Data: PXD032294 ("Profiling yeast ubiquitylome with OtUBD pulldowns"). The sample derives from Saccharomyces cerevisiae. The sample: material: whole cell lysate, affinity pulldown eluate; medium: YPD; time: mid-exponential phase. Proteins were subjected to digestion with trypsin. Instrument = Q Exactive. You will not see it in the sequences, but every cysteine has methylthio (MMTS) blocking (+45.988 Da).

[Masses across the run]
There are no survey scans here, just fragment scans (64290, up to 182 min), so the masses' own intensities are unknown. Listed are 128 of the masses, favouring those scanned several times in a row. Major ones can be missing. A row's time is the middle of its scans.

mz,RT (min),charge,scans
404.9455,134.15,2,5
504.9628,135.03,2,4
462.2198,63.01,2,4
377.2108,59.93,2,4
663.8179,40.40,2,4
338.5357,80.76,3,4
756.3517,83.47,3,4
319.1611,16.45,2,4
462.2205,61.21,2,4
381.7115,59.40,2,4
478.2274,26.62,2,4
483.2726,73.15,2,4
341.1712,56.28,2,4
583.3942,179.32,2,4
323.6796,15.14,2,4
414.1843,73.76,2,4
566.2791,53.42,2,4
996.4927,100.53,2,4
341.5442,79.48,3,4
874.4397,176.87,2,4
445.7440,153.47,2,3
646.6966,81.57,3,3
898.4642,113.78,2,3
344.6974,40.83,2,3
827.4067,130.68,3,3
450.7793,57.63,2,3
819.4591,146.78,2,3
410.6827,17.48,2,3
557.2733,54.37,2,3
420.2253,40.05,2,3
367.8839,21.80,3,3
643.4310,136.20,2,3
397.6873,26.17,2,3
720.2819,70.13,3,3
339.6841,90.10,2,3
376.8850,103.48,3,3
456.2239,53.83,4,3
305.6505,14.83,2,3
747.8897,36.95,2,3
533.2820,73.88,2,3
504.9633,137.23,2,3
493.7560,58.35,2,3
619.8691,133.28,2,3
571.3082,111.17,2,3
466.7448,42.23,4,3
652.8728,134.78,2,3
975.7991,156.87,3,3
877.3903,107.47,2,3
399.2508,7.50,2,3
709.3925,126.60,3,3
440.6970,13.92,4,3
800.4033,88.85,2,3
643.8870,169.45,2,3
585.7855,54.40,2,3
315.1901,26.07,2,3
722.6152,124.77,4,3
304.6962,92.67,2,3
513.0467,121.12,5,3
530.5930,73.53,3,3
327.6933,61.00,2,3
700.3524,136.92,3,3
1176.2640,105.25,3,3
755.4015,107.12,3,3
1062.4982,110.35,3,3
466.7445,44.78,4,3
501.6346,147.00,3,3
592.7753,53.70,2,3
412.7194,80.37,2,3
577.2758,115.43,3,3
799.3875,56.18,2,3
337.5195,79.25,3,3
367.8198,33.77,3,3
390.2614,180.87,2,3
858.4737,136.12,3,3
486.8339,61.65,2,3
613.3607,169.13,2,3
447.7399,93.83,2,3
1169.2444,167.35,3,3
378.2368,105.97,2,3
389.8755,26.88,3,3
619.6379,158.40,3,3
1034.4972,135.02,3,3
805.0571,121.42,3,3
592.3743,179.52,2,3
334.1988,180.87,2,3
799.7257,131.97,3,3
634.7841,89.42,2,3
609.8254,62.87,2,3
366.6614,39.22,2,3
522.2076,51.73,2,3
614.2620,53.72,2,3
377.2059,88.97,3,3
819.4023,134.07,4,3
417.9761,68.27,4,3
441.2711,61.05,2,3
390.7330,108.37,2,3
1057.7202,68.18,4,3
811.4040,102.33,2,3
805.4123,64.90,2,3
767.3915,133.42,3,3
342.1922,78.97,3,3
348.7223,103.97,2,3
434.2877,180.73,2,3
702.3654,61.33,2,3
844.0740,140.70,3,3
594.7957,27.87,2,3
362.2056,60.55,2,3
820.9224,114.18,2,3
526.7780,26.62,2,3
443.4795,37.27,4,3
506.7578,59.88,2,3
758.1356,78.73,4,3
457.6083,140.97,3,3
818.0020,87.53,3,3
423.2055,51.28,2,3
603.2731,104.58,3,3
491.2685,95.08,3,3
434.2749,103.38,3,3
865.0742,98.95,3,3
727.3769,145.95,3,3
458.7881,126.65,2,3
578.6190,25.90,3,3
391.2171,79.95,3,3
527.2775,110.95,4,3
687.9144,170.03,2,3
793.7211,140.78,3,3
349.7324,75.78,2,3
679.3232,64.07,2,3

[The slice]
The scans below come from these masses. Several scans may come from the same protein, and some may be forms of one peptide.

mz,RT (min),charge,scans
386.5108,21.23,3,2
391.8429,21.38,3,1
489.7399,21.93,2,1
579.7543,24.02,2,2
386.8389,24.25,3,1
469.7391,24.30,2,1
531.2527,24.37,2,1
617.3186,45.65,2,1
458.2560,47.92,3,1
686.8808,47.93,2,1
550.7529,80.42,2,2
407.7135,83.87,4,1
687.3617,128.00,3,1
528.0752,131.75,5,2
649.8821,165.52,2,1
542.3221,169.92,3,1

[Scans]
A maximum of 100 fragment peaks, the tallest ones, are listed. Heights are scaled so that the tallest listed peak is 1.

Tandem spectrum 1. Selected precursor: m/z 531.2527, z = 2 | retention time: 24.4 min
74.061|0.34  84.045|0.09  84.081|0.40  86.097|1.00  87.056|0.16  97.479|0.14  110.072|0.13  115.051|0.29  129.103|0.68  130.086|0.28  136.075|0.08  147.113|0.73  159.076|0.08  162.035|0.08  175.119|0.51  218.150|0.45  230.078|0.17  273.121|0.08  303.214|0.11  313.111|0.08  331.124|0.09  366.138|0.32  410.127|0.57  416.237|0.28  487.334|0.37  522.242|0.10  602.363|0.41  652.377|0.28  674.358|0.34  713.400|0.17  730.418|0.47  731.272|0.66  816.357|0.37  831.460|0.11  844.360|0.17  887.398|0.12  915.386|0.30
Ranked matches: {"TGNDPSHIAK and a sodium ion in place of a proton (+21.982 Da), position not fixed by the fragments": "90%"}
Fragment ions: 74.06 = a1, 84.08 = immonium K-NH3, 86.10 = immonium L/I, 87.06 = immonium N, 110.07 = immonium H, 129.10 = y1-H2O, 130.09 = y1-NH3, 147.11 = y1, 159.08 = b2, 218.15 = y2, 273.12 = b3, 366.14 = b7++, 410.13 = b4, 522.24 = precursor-H2O++, 652.38 = y6, 731.27 = b7, 816.36 = a8, 844.36 = b8, 887.40 = a9, 915.39 = b9

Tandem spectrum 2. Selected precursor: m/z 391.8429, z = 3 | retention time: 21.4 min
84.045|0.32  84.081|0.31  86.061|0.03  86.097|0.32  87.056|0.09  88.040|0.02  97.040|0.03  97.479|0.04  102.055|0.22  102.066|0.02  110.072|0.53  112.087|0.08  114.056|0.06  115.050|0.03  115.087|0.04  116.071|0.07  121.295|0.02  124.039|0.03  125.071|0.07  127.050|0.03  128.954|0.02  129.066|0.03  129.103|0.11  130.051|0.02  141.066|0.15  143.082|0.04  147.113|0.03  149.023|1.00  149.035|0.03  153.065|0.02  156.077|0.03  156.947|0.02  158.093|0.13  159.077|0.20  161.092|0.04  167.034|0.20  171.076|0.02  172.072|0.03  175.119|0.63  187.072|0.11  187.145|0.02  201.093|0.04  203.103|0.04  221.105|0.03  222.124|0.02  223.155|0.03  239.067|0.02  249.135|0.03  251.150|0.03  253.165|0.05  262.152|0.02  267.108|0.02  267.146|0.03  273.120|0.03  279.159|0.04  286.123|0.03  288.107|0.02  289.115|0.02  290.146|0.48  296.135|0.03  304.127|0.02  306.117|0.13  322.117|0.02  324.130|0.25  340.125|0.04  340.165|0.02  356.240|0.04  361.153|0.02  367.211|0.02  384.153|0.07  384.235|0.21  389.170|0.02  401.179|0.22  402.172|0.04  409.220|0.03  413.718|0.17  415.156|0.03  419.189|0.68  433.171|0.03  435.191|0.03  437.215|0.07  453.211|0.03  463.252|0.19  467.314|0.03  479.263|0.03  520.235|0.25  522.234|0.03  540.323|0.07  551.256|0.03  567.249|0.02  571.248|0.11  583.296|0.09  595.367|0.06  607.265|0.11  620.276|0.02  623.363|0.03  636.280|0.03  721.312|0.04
Ranked matches: {"GEH[Oxidation]INSTEDR": "70%"}
Fragment ions: 84.05 = immonium E-H2O, 86.10 = immonium L/I, 87.06 = immonium N, 88.04 = immonium D, 102.06 = immonium E, 110.07 = immonium H, 112.09 = immonium R-NH3, 158.09 = y1-NH3, 159.08 = a2, 175.12 = y1, 187.07 = b2, 201.09 = y3-H2O++, 267.15 = H[Oxidation]I internal, 273.12 = y2-NH3, 290.15 = y2, 322.12 = b3-H2O, 340.13 = b3, 401.18 = y3-H2O, 419.19 = y3, 453.21 = b4, 520.24 = y4, 567.25 = b5, 607.27 = y5, 636.28 = b6-H2O, 721.31 = y6

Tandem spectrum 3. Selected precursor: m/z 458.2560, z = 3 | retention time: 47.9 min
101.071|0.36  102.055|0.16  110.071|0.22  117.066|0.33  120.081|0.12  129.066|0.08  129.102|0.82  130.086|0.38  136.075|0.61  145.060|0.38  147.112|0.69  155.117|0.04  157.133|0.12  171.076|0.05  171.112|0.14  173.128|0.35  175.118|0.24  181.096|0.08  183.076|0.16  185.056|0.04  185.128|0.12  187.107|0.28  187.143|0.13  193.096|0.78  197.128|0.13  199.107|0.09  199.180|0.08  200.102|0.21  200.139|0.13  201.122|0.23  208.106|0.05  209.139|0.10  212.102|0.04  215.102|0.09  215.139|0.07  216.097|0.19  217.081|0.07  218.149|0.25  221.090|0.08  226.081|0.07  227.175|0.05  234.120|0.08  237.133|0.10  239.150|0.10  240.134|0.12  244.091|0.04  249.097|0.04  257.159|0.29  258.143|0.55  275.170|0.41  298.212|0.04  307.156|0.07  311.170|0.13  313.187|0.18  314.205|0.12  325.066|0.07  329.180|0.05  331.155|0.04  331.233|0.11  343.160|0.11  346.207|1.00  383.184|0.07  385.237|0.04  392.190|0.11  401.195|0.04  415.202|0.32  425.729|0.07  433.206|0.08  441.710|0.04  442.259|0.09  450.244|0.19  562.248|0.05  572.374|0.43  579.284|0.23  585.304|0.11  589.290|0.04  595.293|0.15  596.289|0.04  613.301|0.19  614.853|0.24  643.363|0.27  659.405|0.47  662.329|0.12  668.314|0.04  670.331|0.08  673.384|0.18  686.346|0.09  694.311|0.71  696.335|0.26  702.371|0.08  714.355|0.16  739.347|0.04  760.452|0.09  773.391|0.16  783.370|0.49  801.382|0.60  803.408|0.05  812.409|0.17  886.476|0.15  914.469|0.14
Ranked matches: {"SGNRPTTSILAQK": "99%"}
Fragment ions: 101.07 = immonium Q, 117.07 = a2, 129.10 = y1-H2O, 130.09 = y1-NH3, 145.06 = b2, 147.11 = y1, 157.13 = LA-CO internal, 171.11 = PT-CO internal, 173.13 = SI-CO internal, 181.10 = PT-H2O internal, 185.13 = LA internal, 199.11 = PT internal, 199.18 = IL-CO internal, 200.10 = AQ internal, 201.12 = SI internal, 208.11 = b4++, 227.18 = IL internal, 257.16 = y2-H2O, 258.14 = y2-NH3, 275.17 = y2, 298.21 = ILA internal, 307.16 = b6++, 313.19 = LAQ internal, 314.21 = SIL internal, 329.18 = y3-NH3, 346.21 = y3, 392.19 = b8-H2O++, 401.20 = b8++, 415.20 = b4, 442.26 = y4-NH3, 572.37 = y5, 585.30 = a6, 595.29 = b6-H2O, 613.30 = b6, 614.85 = y11++, 643.36 = y12++, 659.41 = y6, 696.34 = b7-H2O, 714.36 = b7, 760.45 = y7, 773.39 = a8, 783.37 = b8-H2O, 801.38 = b8, 886.48 = a9, 914.47 = b9

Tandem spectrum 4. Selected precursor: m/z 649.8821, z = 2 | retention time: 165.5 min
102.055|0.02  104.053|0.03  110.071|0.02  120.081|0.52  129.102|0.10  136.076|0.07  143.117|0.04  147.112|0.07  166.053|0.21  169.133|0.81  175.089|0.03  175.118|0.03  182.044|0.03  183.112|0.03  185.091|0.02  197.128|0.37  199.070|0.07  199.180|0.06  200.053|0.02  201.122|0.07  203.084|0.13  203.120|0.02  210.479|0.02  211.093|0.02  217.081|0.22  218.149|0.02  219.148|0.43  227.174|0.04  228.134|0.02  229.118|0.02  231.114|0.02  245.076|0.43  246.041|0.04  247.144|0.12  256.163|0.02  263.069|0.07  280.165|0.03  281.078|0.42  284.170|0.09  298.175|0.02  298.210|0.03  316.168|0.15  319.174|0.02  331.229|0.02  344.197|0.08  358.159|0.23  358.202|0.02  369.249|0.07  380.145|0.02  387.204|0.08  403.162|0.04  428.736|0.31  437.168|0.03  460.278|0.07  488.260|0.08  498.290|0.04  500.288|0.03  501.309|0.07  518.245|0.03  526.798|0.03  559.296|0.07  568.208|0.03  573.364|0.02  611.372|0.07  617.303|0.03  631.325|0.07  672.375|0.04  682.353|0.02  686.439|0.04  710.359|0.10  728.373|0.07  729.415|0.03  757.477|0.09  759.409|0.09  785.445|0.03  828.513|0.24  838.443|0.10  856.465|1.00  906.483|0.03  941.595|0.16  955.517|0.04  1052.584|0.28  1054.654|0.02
Ranked matches: {"DEIIAALIELAK": "99%"}
Fragment ions: 102.06 = immonium E, 129.10 = y1-H2O, 147.11 = y1, 201.12 = y2-NH3, 217.08 = a2, 218.15 = y2, 245.08 = b2, 331.23 = y3, 358.16 = b3, 460.28 = y4, 573.36 = y5, 686.44 = y6, 757.48 = y7, 828.51 = y8, 941.60 = y9

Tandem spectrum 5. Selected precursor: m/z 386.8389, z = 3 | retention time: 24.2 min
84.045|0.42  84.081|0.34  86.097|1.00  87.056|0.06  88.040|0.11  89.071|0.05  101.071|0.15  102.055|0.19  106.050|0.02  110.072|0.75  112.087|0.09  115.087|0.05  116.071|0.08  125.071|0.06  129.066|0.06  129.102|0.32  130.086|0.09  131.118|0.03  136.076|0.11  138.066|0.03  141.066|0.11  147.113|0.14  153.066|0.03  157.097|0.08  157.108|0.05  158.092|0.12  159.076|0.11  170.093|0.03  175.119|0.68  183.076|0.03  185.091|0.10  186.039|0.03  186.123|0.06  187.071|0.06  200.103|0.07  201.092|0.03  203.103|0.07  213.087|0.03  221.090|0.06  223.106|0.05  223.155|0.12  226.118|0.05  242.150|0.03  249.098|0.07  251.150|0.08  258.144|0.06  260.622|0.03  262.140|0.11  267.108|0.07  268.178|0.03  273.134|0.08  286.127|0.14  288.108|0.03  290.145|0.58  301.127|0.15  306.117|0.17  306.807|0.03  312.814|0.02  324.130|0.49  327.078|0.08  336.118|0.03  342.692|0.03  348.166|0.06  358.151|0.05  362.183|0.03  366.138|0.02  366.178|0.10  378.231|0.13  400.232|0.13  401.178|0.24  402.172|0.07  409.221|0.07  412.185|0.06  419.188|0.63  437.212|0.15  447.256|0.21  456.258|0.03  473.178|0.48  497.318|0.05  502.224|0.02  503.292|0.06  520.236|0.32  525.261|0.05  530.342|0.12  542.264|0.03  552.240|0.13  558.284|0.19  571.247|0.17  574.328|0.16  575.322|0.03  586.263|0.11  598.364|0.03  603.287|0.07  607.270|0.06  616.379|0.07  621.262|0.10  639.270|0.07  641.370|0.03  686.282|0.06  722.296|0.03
Ranked matches: {"GEHIN[Deamidated]STEDR": "99%"}
Fragment ions: 84.05 = immonium E-H2O, 86.10 = immonium L/I, 88.04 = immonium D, 102.06 = immonium E, 110.07 = immonium H, 112.09 = immonium R-NH3, 157.11 = y1-H2O, 158.09 = y1-NH3, 159.08 = a2, 175.12 = y1, 187.07 = b2, 201.09 = y3-H2O++, 223.16 = HI-CO internal, 249.10 = EH-H2O internal, 251.15 = HI internal, 260.62 = y4++, 267.11 = EH internal, 290.15 = y2, 306.12 = b3-H2O, 324.13 = b3, 366.18 = HIN[Deamidated] internal, 401.18 = y3-H2O, 409.22 = a4, 419.19 = y3, 437.21 = b4, 502.22 = y4-H2O, 520.24 = y4, 552.24 = b5, 607.27 = y5, 621.26 = b6-H2O, 639.27 = b6, 722.30 = y6

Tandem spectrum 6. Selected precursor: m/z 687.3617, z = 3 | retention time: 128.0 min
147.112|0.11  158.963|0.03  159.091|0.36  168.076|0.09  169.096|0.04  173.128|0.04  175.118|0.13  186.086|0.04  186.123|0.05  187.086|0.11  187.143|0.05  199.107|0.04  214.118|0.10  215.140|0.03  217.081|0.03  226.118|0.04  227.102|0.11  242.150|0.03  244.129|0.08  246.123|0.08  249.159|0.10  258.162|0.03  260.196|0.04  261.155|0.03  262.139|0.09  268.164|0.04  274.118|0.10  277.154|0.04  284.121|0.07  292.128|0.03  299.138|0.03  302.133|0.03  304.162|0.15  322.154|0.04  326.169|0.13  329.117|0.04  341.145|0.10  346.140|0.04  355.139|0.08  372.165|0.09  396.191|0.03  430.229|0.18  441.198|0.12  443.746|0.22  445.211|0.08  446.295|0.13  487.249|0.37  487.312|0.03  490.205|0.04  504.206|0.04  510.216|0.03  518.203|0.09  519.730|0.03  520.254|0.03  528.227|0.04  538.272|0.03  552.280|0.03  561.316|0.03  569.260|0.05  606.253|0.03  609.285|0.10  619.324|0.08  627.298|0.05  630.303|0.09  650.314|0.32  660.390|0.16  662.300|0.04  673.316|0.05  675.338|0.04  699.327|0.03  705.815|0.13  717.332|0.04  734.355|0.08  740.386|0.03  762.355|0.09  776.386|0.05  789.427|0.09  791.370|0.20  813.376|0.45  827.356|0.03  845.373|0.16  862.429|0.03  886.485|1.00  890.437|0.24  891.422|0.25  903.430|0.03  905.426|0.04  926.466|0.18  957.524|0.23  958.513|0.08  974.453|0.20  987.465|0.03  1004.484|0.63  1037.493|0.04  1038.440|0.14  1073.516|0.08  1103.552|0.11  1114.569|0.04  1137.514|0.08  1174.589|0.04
Ranked matches: {"KPMYVDGVNVAPEVDSVLK": "99%"}
Fragment ions: 147.11 = y1, 215.14 = y4-NH3++, 260.20 = y2, 268.16 = VAP internal, 284.12 = VDS-H2O internal, 302.13 = VDS internal, 326.17 = PEV internal, 396.19 = b7++, 441.20 = PEVD internal, 443.75 = y8++, 446.30 = y4, 520.25 = b4, 528.23 = PEVDS internal, 552.28 = b10++, 606.25 = PMYVD internal, 619.32 = b5, 627.30 = PEVDSV internal, 660.39 = y6, 717.33 = b6-NH3, 734.36 = b6, 789.43 = y7, 791.37 = b7, 886.49 = y8, 890.44 = b8, 957.52 = y9, 987.47 = b9-NH3, 1004.48 = b9, 1103.55 = b10, 1174.59 = b11

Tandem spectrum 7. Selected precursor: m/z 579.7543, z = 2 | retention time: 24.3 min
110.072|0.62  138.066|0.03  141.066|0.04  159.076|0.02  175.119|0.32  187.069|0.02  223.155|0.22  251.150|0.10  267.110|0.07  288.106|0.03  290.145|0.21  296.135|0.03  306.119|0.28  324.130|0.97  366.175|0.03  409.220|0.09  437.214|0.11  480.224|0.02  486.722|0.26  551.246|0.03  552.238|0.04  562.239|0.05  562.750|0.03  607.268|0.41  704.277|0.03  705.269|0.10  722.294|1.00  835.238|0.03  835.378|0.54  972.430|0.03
The same neutral mass as scan 5, in a different charge state and at about the same time. Shared peaks include that scan's b2, b3, b4, b5, y1, y2, y5 and y6.
Ranked matches: {"GEHIN[Deamidated]STEDR": "99%"}
Fragment ions: 110.07 = immonium H, 159.08 = a2, 175.12 = y1, 187.07 = b2, 223.16 = HI-CO internal, 251.15 = HI internal, 267.11 = EH internal, 290.15 = y2, 296.14 = a3, 306.12 = b3-H2O, 324.13 = b3, 366.18 = HIN[Deamidated] internal, 409.22 = a4, 437.21 = b4, 486.72 = y8++, 551.25 = y9++, 552.24 = b5, 607.27 = y5, 704.28 = y6-H2O, 705.27 = y6-NH3, 722.29 = y6, 835.38 = y7, 972.43 = y8

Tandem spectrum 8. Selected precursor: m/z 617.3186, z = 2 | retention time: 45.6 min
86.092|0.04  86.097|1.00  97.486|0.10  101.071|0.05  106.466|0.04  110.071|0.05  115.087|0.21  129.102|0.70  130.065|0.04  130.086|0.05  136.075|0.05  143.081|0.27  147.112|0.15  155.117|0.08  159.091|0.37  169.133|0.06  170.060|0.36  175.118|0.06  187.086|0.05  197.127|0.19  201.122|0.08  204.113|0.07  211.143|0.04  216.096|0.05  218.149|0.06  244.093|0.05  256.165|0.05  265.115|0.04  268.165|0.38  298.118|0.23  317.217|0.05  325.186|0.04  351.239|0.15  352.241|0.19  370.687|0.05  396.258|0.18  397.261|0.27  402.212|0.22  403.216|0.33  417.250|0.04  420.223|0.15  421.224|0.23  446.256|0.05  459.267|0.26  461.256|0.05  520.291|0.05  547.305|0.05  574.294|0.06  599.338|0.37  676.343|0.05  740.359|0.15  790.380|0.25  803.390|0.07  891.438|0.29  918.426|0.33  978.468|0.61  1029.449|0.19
Ranked matches: {"AALSTNETEVAK": "99%"}
Fragment ions: 86.10 = immonium L/I, 115.09 = a2, 129.10 = y1-H2O, 130.09 = y1-NH3, 143.08 = b2, 147.11 = y1, 201.12 = y2-NH3, 218.15 = y2, 256.17 = b3, 317.22 = y3, 325.19 = b4-H2O, 446.26 = y4, 547.31 = y5, 676.34 = y6, 891.44 = y8, 978.47 = y9

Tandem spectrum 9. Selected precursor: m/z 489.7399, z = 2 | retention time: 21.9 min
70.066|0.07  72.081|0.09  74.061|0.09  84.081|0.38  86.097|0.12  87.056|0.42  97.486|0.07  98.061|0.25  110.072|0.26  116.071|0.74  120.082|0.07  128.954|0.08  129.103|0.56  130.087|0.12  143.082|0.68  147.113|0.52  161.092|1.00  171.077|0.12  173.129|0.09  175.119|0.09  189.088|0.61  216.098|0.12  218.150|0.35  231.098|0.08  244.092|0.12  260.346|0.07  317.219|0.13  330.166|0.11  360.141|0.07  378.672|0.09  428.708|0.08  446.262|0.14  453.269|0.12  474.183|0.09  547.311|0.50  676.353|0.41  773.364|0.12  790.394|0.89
Compared with scan 8, the neutral mass is about 255.16 Da lighter. The peaks in common include that scan's y1, y2, y3, y4, y5 and y6.
Ranked matches: {"STNETEVAK": "99%"}
Fragment ions: 72.08 = immonium V, 74.06 = immonium T, 84.08 = immonium K-NH3, 87.06 = immonium N, 129.10 = y1-H2O, 130.09 = y1-NH3, 147.11 = y1, 161.09 = a2, 171.08 = b2-H2O, 189.09 = b2, 216.10 = TN internal, 218.15 = y2, 231.10 = ET internal, 244.09 = NE internal, 317.22 = y3, 330.17 = y6-NH3++, 360.14 = ETE internal, 446.26 = y4, 474.18 = NETE internal, 547.31 = y5, 676.35 = y6, 773.36 = y7-NH3, 790.39 = y7

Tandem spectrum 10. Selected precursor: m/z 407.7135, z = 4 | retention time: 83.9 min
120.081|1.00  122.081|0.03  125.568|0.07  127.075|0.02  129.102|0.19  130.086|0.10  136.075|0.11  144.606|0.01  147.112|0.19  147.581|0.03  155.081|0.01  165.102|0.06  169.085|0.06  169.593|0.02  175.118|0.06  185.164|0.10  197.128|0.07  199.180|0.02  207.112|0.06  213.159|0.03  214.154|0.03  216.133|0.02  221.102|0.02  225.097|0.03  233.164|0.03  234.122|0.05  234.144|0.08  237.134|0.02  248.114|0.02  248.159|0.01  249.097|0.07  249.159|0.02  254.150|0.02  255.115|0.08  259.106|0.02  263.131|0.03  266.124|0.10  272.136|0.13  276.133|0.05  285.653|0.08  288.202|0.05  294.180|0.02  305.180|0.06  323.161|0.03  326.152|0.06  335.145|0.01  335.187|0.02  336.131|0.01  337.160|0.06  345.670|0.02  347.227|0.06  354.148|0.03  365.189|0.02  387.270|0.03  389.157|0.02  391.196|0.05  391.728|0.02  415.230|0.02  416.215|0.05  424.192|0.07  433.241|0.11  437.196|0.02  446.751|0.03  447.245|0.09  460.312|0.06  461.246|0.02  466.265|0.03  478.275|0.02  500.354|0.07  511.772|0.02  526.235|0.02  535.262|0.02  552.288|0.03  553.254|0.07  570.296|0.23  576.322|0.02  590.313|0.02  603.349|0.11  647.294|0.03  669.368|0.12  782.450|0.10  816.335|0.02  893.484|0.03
Ranked matches: {"AQHSFFQLVHQGTK": "99%"}
Fragment ions: 120.08 = immonium F, 129.10 = y1-H2O, 130.09 = y1-NH3, 147.11 = y1, 169.09 = b3++, 185.16 = LV-CO internal, 213.16 = LV internal, 225.10 = HS internal, 237.13 = VH internal, 248.16 = y2, 266.12 = QH internal, 276.13 = FQ internal, 285.65 = y5++, 305.18 = y3, 335.19 = y6++, 337.16 = b3, 391.73 = y7++, 415.23 = y4-H2O, 416.22 = y4-NH3, 424.19 = b4, 433.24 = y4, 446.75 = y8-H2O++, 447.25 = y8-NH3++, 478.28 = QLVH internal, 552.29 = y5-H2O, 553.25 = b5-H2O, 570.30 = y5, 669.37 = y6, 782.45 = y7, 893.48 = y8-NH3

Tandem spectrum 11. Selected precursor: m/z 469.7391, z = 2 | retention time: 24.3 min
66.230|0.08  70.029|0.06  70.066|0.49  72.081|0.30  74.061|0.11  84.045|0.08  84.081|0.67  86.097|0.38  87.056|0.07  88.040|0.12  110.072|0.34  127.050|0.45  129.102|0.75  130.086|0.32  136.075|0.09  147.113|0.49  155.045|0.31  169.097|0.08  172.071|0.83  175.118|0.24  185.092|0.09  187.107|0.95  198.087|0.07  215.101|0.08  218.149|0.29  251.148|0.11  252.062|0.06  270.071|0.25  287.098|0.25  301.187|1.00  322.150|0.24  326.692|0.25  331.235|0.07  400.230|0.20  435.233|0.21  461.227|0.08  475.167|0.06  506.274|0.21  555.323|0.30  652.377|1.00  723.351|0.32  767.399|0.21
Against scan 1, the neutral mass is about 123.03 Da lighter. Shared peaks include scan 1's y1, y2 and y6. Moved by the same mass: that scan's b4 to 287.10 (b3 here).
Ranked matches: {"GNDPSHIAK": "99%"}
Fragment ions: 70.07 = immonium P, 84.08 = immonium K-NH3, 86.10 = immonium L/I, 87.06 = immonium N, 88.04 = immonium D, 110.07 = immonium H, 129.10 = y1-H2O, 130.09 = y1-NH3, 147.11 = y1, 155.05 = b2-NH3, 172.07 = b2, 185.09 = PS internal, 218.15 = y2, 251.15 = HI internal, 270.07 = b3-NH3, 287.10 = b3, 322.15 = PSH internal, 326.69 = y6++, 331.24 = y3, 435.23 = PSHI internal, 461.23 = precursor-NH3++, 506.27 = PSHIA internal, 555.32 = y5, 652.38 = y6, 767.40 = y7

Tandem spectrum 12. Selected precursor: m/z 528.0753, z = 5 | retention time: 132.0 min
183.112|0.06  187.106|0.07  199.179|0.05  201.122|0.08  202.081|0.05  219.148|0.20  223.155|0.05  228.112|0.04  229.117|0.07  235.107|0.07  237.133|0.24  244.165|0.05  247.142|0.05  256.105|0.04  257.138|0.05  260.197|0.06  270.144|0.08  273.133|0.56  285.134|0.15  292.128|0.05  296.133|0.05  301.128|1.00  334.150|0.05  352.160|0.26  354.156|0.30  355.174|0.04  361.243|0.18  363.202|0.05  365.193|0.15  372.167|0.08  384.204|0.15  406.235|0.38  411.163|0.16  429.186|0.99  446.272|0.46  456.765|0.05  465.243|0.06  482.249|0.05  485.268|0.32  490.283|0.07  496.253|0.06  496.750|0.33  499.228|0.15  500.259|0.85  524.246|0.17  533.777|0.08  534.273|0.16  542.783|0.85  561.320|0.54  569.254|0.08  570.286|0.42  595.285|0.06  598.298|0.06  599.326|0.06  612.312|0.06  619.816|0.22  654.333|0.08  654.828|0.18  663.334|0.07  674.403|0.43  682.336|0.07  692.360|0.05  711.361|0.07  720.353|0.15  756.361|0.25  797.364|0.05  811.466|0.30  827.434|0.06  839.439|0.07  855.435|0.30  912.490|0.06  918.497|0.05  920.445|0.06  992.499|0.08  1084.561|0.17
Ranked matches: {"HYAGVLDVHFVSNIDGTHIAETLK": "99%"}
Fragment ions: 187.11 = VS internal, 201.12 = LD-CO internal, 202.08 = SN internal, 219.15 = FV-CO internal, 229.12 = LD internal, 235.11 = YA internal, 237.13 = y4-NH3++, 247.14 = FV internal, 257.14 = HF-CO internal, 260.20 = y2, 273.13 = a2, 285.13 = HF internal, 292.13 = YAG internal, 296.13 = GTH internal, 301.13 = b2, 352.16 = DVH internal, 354.16 = b3-H2O, 361.24 = y3, 372.17 = b3, 384.20 = VHF internal, 406.24 = y7++, 411.16 = DGTH internal, 429.19 = b4, 456.77 = y8++, 465.24 = LDVH internal, 485.27 = y9++, 490.28 = y4, 496.75 = b9++, 499.23 = DVHF internal, 533.78 = y10-H2O++, 534.27 = y10-NH3++, 542.78 = y10++, 561.32 = y5, 570.29 = b10++, 599.33 = y11++, 619.82 = b11++, 654.33 = b12-H2O++, 663.33 = b12++, 674.40 = y6, 711.36 = b13-H2O++, 720.35 = b13++, 756.36 = b7, 811.47 = y7, 827.43 = a8, 855.44 = b8, 992.50 = b9, 1084.56 = y10

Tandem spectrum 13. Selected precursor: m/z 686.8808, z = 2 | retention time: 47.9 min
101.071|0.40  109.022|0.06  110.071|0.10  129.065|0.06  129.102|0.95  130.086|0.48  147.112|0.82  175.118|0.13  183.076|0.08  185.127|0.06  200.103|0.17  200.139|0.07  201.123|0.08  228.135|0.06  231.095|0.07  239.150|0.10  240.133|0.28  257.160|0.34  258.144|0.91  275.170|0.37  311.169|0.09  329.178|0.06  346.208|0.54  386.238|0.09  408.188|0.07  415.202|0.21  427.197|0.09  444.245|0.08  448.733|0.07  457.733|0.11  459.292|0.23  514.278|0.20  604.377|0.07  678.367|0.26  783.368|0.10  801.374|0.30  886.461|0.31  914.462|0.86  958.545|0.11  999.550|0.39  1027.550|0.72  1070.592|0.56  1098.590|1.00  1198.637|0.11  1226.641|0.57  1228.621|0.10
Same neutral mass as scan 3, at another charge and at about the same time. Recurring here: scan 3's b4, b8, b9, y1, y2 and y3.
Ranked matches: {"SGNRPTTSILAQK": "99%"}
Fragment ions: 101.07 = immonium Q, 129.10 = y1-H2O, 130.09 = y1-NH3, 147.11 = y1, 185.13 = LA internal, 200.10 = AQ internal, 201.12 = SI internal, 257.16 = y2-H2O, 258.14 = y2-NH3, 275.17 = y2, 329.18 = y3-NH3, 346.21 = y3, 415.20 = b4, 448.73 = b9-H2O++, 457.73 = b9++, 459.29 = y4, 514.28 = b10++, 678.37 = precursor-NH3++, 783.37 = b8-H2O, 801.37 = b8, 914.46 = b9, 958.55 = y9, 999.55 = a10, 1027.55 = b10, 1070.59 = a11, 1098.59 = b11, 1226.64 = b12

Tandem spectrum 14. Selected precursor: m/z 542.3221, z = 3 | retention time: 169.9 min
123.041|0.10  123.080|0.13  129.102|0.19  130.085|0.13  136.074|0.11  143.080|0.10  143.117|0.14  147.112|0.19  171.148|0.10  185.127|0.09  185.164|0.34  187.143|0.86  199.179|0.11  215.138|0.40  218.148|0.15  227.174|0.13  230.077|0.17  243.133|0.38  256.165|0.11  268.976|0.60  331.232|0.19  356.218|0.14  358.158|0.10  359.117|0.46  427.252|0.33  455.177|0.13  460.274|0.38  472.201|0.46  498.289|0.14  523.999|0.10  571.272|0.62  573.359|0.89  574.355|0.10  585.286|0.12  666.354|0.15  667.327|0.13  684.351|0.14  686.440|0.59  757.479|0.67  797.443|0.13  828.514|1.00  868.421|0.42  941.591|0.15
Compared with scan 4, the neutral mass is about 326.19 Da heavier. The peaks in common include that scan's y2, y3, y4, y5, y6, y7, y8 and y9. Shifted by that mass: scan 4's b2 to 571.27 (b5 here), b3 to 684.35 (b6 here).
Ranked matches: {"LVNDEIIAALIELAK": "99%"}
Fragment ions: 129.10 = y1-H2O, 130.09 = y1-NH3, 143.08 = AA internal, 147.11 = y1, 185.13 = IA internal, 185.16 = a2, 199.18 = II-CO internal, 215.14 = EI-CO internal, 218.15 = y2, 227.17 = II internal, 230.08 = ND internal, 243.13 = EI internal, 256.17 = IAA internal, 331.23 = y3, 356.22 = EII internal, 358.16 = DEI internal, 359.12 = NDE internal, 427.25 = EIIA internal, 460.27 = y4, 472.20 = NDEI internal, 571.27 = b5, 573.36 = y5, 667.33 = b6-NH3, 684.35 = b6, 686.44 = y6, 757.48 = y7, 797.44 = b7, 828.51 = y8, 941.59 = y9

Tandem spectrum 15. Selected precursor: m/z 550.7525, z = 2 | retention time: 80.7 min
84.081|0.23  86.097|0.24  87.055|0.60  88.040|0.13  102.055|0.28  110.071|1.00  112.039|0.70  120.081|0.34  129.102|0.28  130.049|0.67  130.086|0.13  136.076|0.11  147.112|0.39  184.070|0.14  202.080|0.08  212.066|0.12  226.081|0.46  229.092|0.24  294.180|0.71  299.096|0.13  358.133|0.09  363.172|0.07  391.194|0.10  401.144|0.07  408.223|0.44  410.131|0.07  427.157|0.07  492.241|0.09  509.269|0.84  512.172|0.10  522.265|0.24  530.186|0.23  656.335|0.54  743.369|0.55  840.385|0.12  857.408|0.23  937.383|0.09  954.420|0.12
Ranked matches: {"[Acetyl]-SNNSFTNFK": "99%"}
Fragment ions: 84.08 = immonium K-NH3, 87.06 = immonium N, 102.06 = a1, 120.08 = immonium F, 129.10 = y1-H2O, 130.05 = b1, 130.09 = y1-NH3, 147.11 = y1, 184.07 = NS-H2O internal, 202.08 = NS internal, 226.08 = b2-H2O, 229.09 = NN internal, 294.18 = y2, 358.13 = b3, 391.19 = y3-NH3, 408.22 = y3, 427.16 = b4-H2O, 492.24 = y4-NH3, 509.27 = y4, 656.34 = y5, 743.37 = y6, 840.39 = y7-NH3, 857.41 = y7, 954.42 = y8-NH3

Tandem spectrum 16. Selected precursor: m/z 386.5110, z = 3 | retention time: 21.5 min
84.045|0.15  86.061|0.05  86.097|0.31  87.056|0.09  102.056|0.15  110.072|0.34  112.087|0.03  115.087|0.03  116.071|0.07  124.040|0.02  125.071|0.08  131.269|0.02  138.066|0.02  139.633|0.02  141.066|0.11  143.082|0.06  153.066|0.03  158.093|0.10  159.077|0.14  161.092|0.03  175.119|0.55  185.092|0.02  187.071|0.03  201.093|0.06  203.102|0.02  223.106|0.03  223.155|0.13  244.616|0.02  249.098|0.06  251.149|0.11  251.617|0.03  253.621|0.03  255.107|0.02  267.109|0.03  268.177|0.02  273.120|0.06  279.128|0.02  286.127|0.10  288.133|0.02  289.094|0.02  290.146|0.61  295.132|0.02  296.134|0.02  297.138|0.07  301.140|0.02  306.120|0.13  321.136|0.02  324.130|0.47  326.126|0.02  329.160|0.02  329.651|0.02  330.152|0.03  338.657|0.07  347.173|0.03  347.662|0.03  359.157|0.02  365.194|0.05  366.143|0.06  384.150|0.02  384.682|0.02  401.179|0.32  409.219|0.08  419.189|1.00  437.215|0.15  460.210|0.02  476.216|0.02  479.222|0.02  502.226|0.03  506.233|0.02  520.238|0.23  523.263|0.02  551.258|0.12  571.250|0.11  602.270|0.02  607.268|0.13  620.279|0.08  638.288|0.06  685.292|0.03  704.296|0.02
Compared with scan 7, this peptide measures about 0.98 Da lighter. Shared peaks include that scan's b2, b3, b4, y1, y2 and y5. Shifted by that mass: scan 7's b5 to 551.26.
Ranked matches: {"GEHINSTEDR": "99%"}
Fragment ions: 84.05 = immonium E-H2O, 86.10 = immonium L/I, 87.06 = immonium N, 102.06 = immonium E, 110.07 = immonium H, 112.09 = immonium R-NH3, 158.09 = y1-NH3, 159.08 = a2, 175.12 = y1, 187.07 = b2, 201.09 = y3-H2O++, 223.16 = HI-CO internal, 249.10 = EH-H2O internal, 251.15 = HI internal, 251.62 = y4-H2O++, 267.11 = EH internal, 273.12 = y2-NH3, 290.15 = y2, 295.13 = y5-H2O++, 296.13 = a3, 306.12 = b3-H2O, 324.13 = b3, 365.19 = HIN internal, 401.18 = y3-H2O, 409.22 = a4, 419.19 = y3, 437.22 = b4, 502.23 = y4-H2O, 520.24 = y4, 523.26 = a5, 551.26 = b5, 607.27 = y5, 620.28 = b6-H2O, 638.29 = b6

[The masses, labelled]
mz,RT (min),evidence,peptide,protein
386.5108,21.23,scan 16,GEHINSTEDR,PGI1
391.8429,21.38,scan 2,GEH[Oxidation]INSTEDR (uncertain),"PGI1, if the peptide is right"
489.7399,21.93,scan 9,STNETEVAK,PGI1
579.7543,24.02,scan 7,GEHIN[Deamidated]STEDR,PGI1
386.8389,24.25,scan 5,GEHIN[Deamidated]STEDR,PGI1
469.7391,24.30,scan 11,GNDPSHIAK,PGI1
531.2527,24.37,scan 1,"TGNDPSHIAK, carrying a sodium ion in place of a proton (+21.982 Da) at an undetermined site",PGI1
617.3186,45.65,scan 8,AALSTNETEVAK,PGI1
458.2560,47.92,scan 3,SGNRPTTSILAQK,PGI1
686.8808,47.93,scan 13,SGNRPTTSILAQK,PGI1
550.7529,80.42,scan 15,[Acetyl]-SNNSFTNFK,PGI1
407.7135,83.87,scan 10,AQHSFFQLVHQGTK,PGI1
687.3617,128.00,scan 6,KPMYVDGVNVAPEVDSVLK,PGI1
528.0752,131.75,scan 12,HYAGVLDVHFVSNIDGTHIAETLK,PGI1
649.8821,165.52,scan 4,DEIIAALIELAK,PGI1
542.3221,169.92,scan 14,LVNDEIIAALIELAK,PGI1

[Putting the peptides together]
- Scans 1, 3, 4, 5, 6, 7, 8, 9, 10, 11, 12, 13, 14, 15 and 16: 12 peptides of Glucose-6-phosphate isomerase (PGI1, P12709). These scans cover residues 2-10, 68-82, 96-105, 118-136, 182-205, 241-250, 253-264, 396-409 and 470-482 of its 554 residues. Scan 2 may belong here too.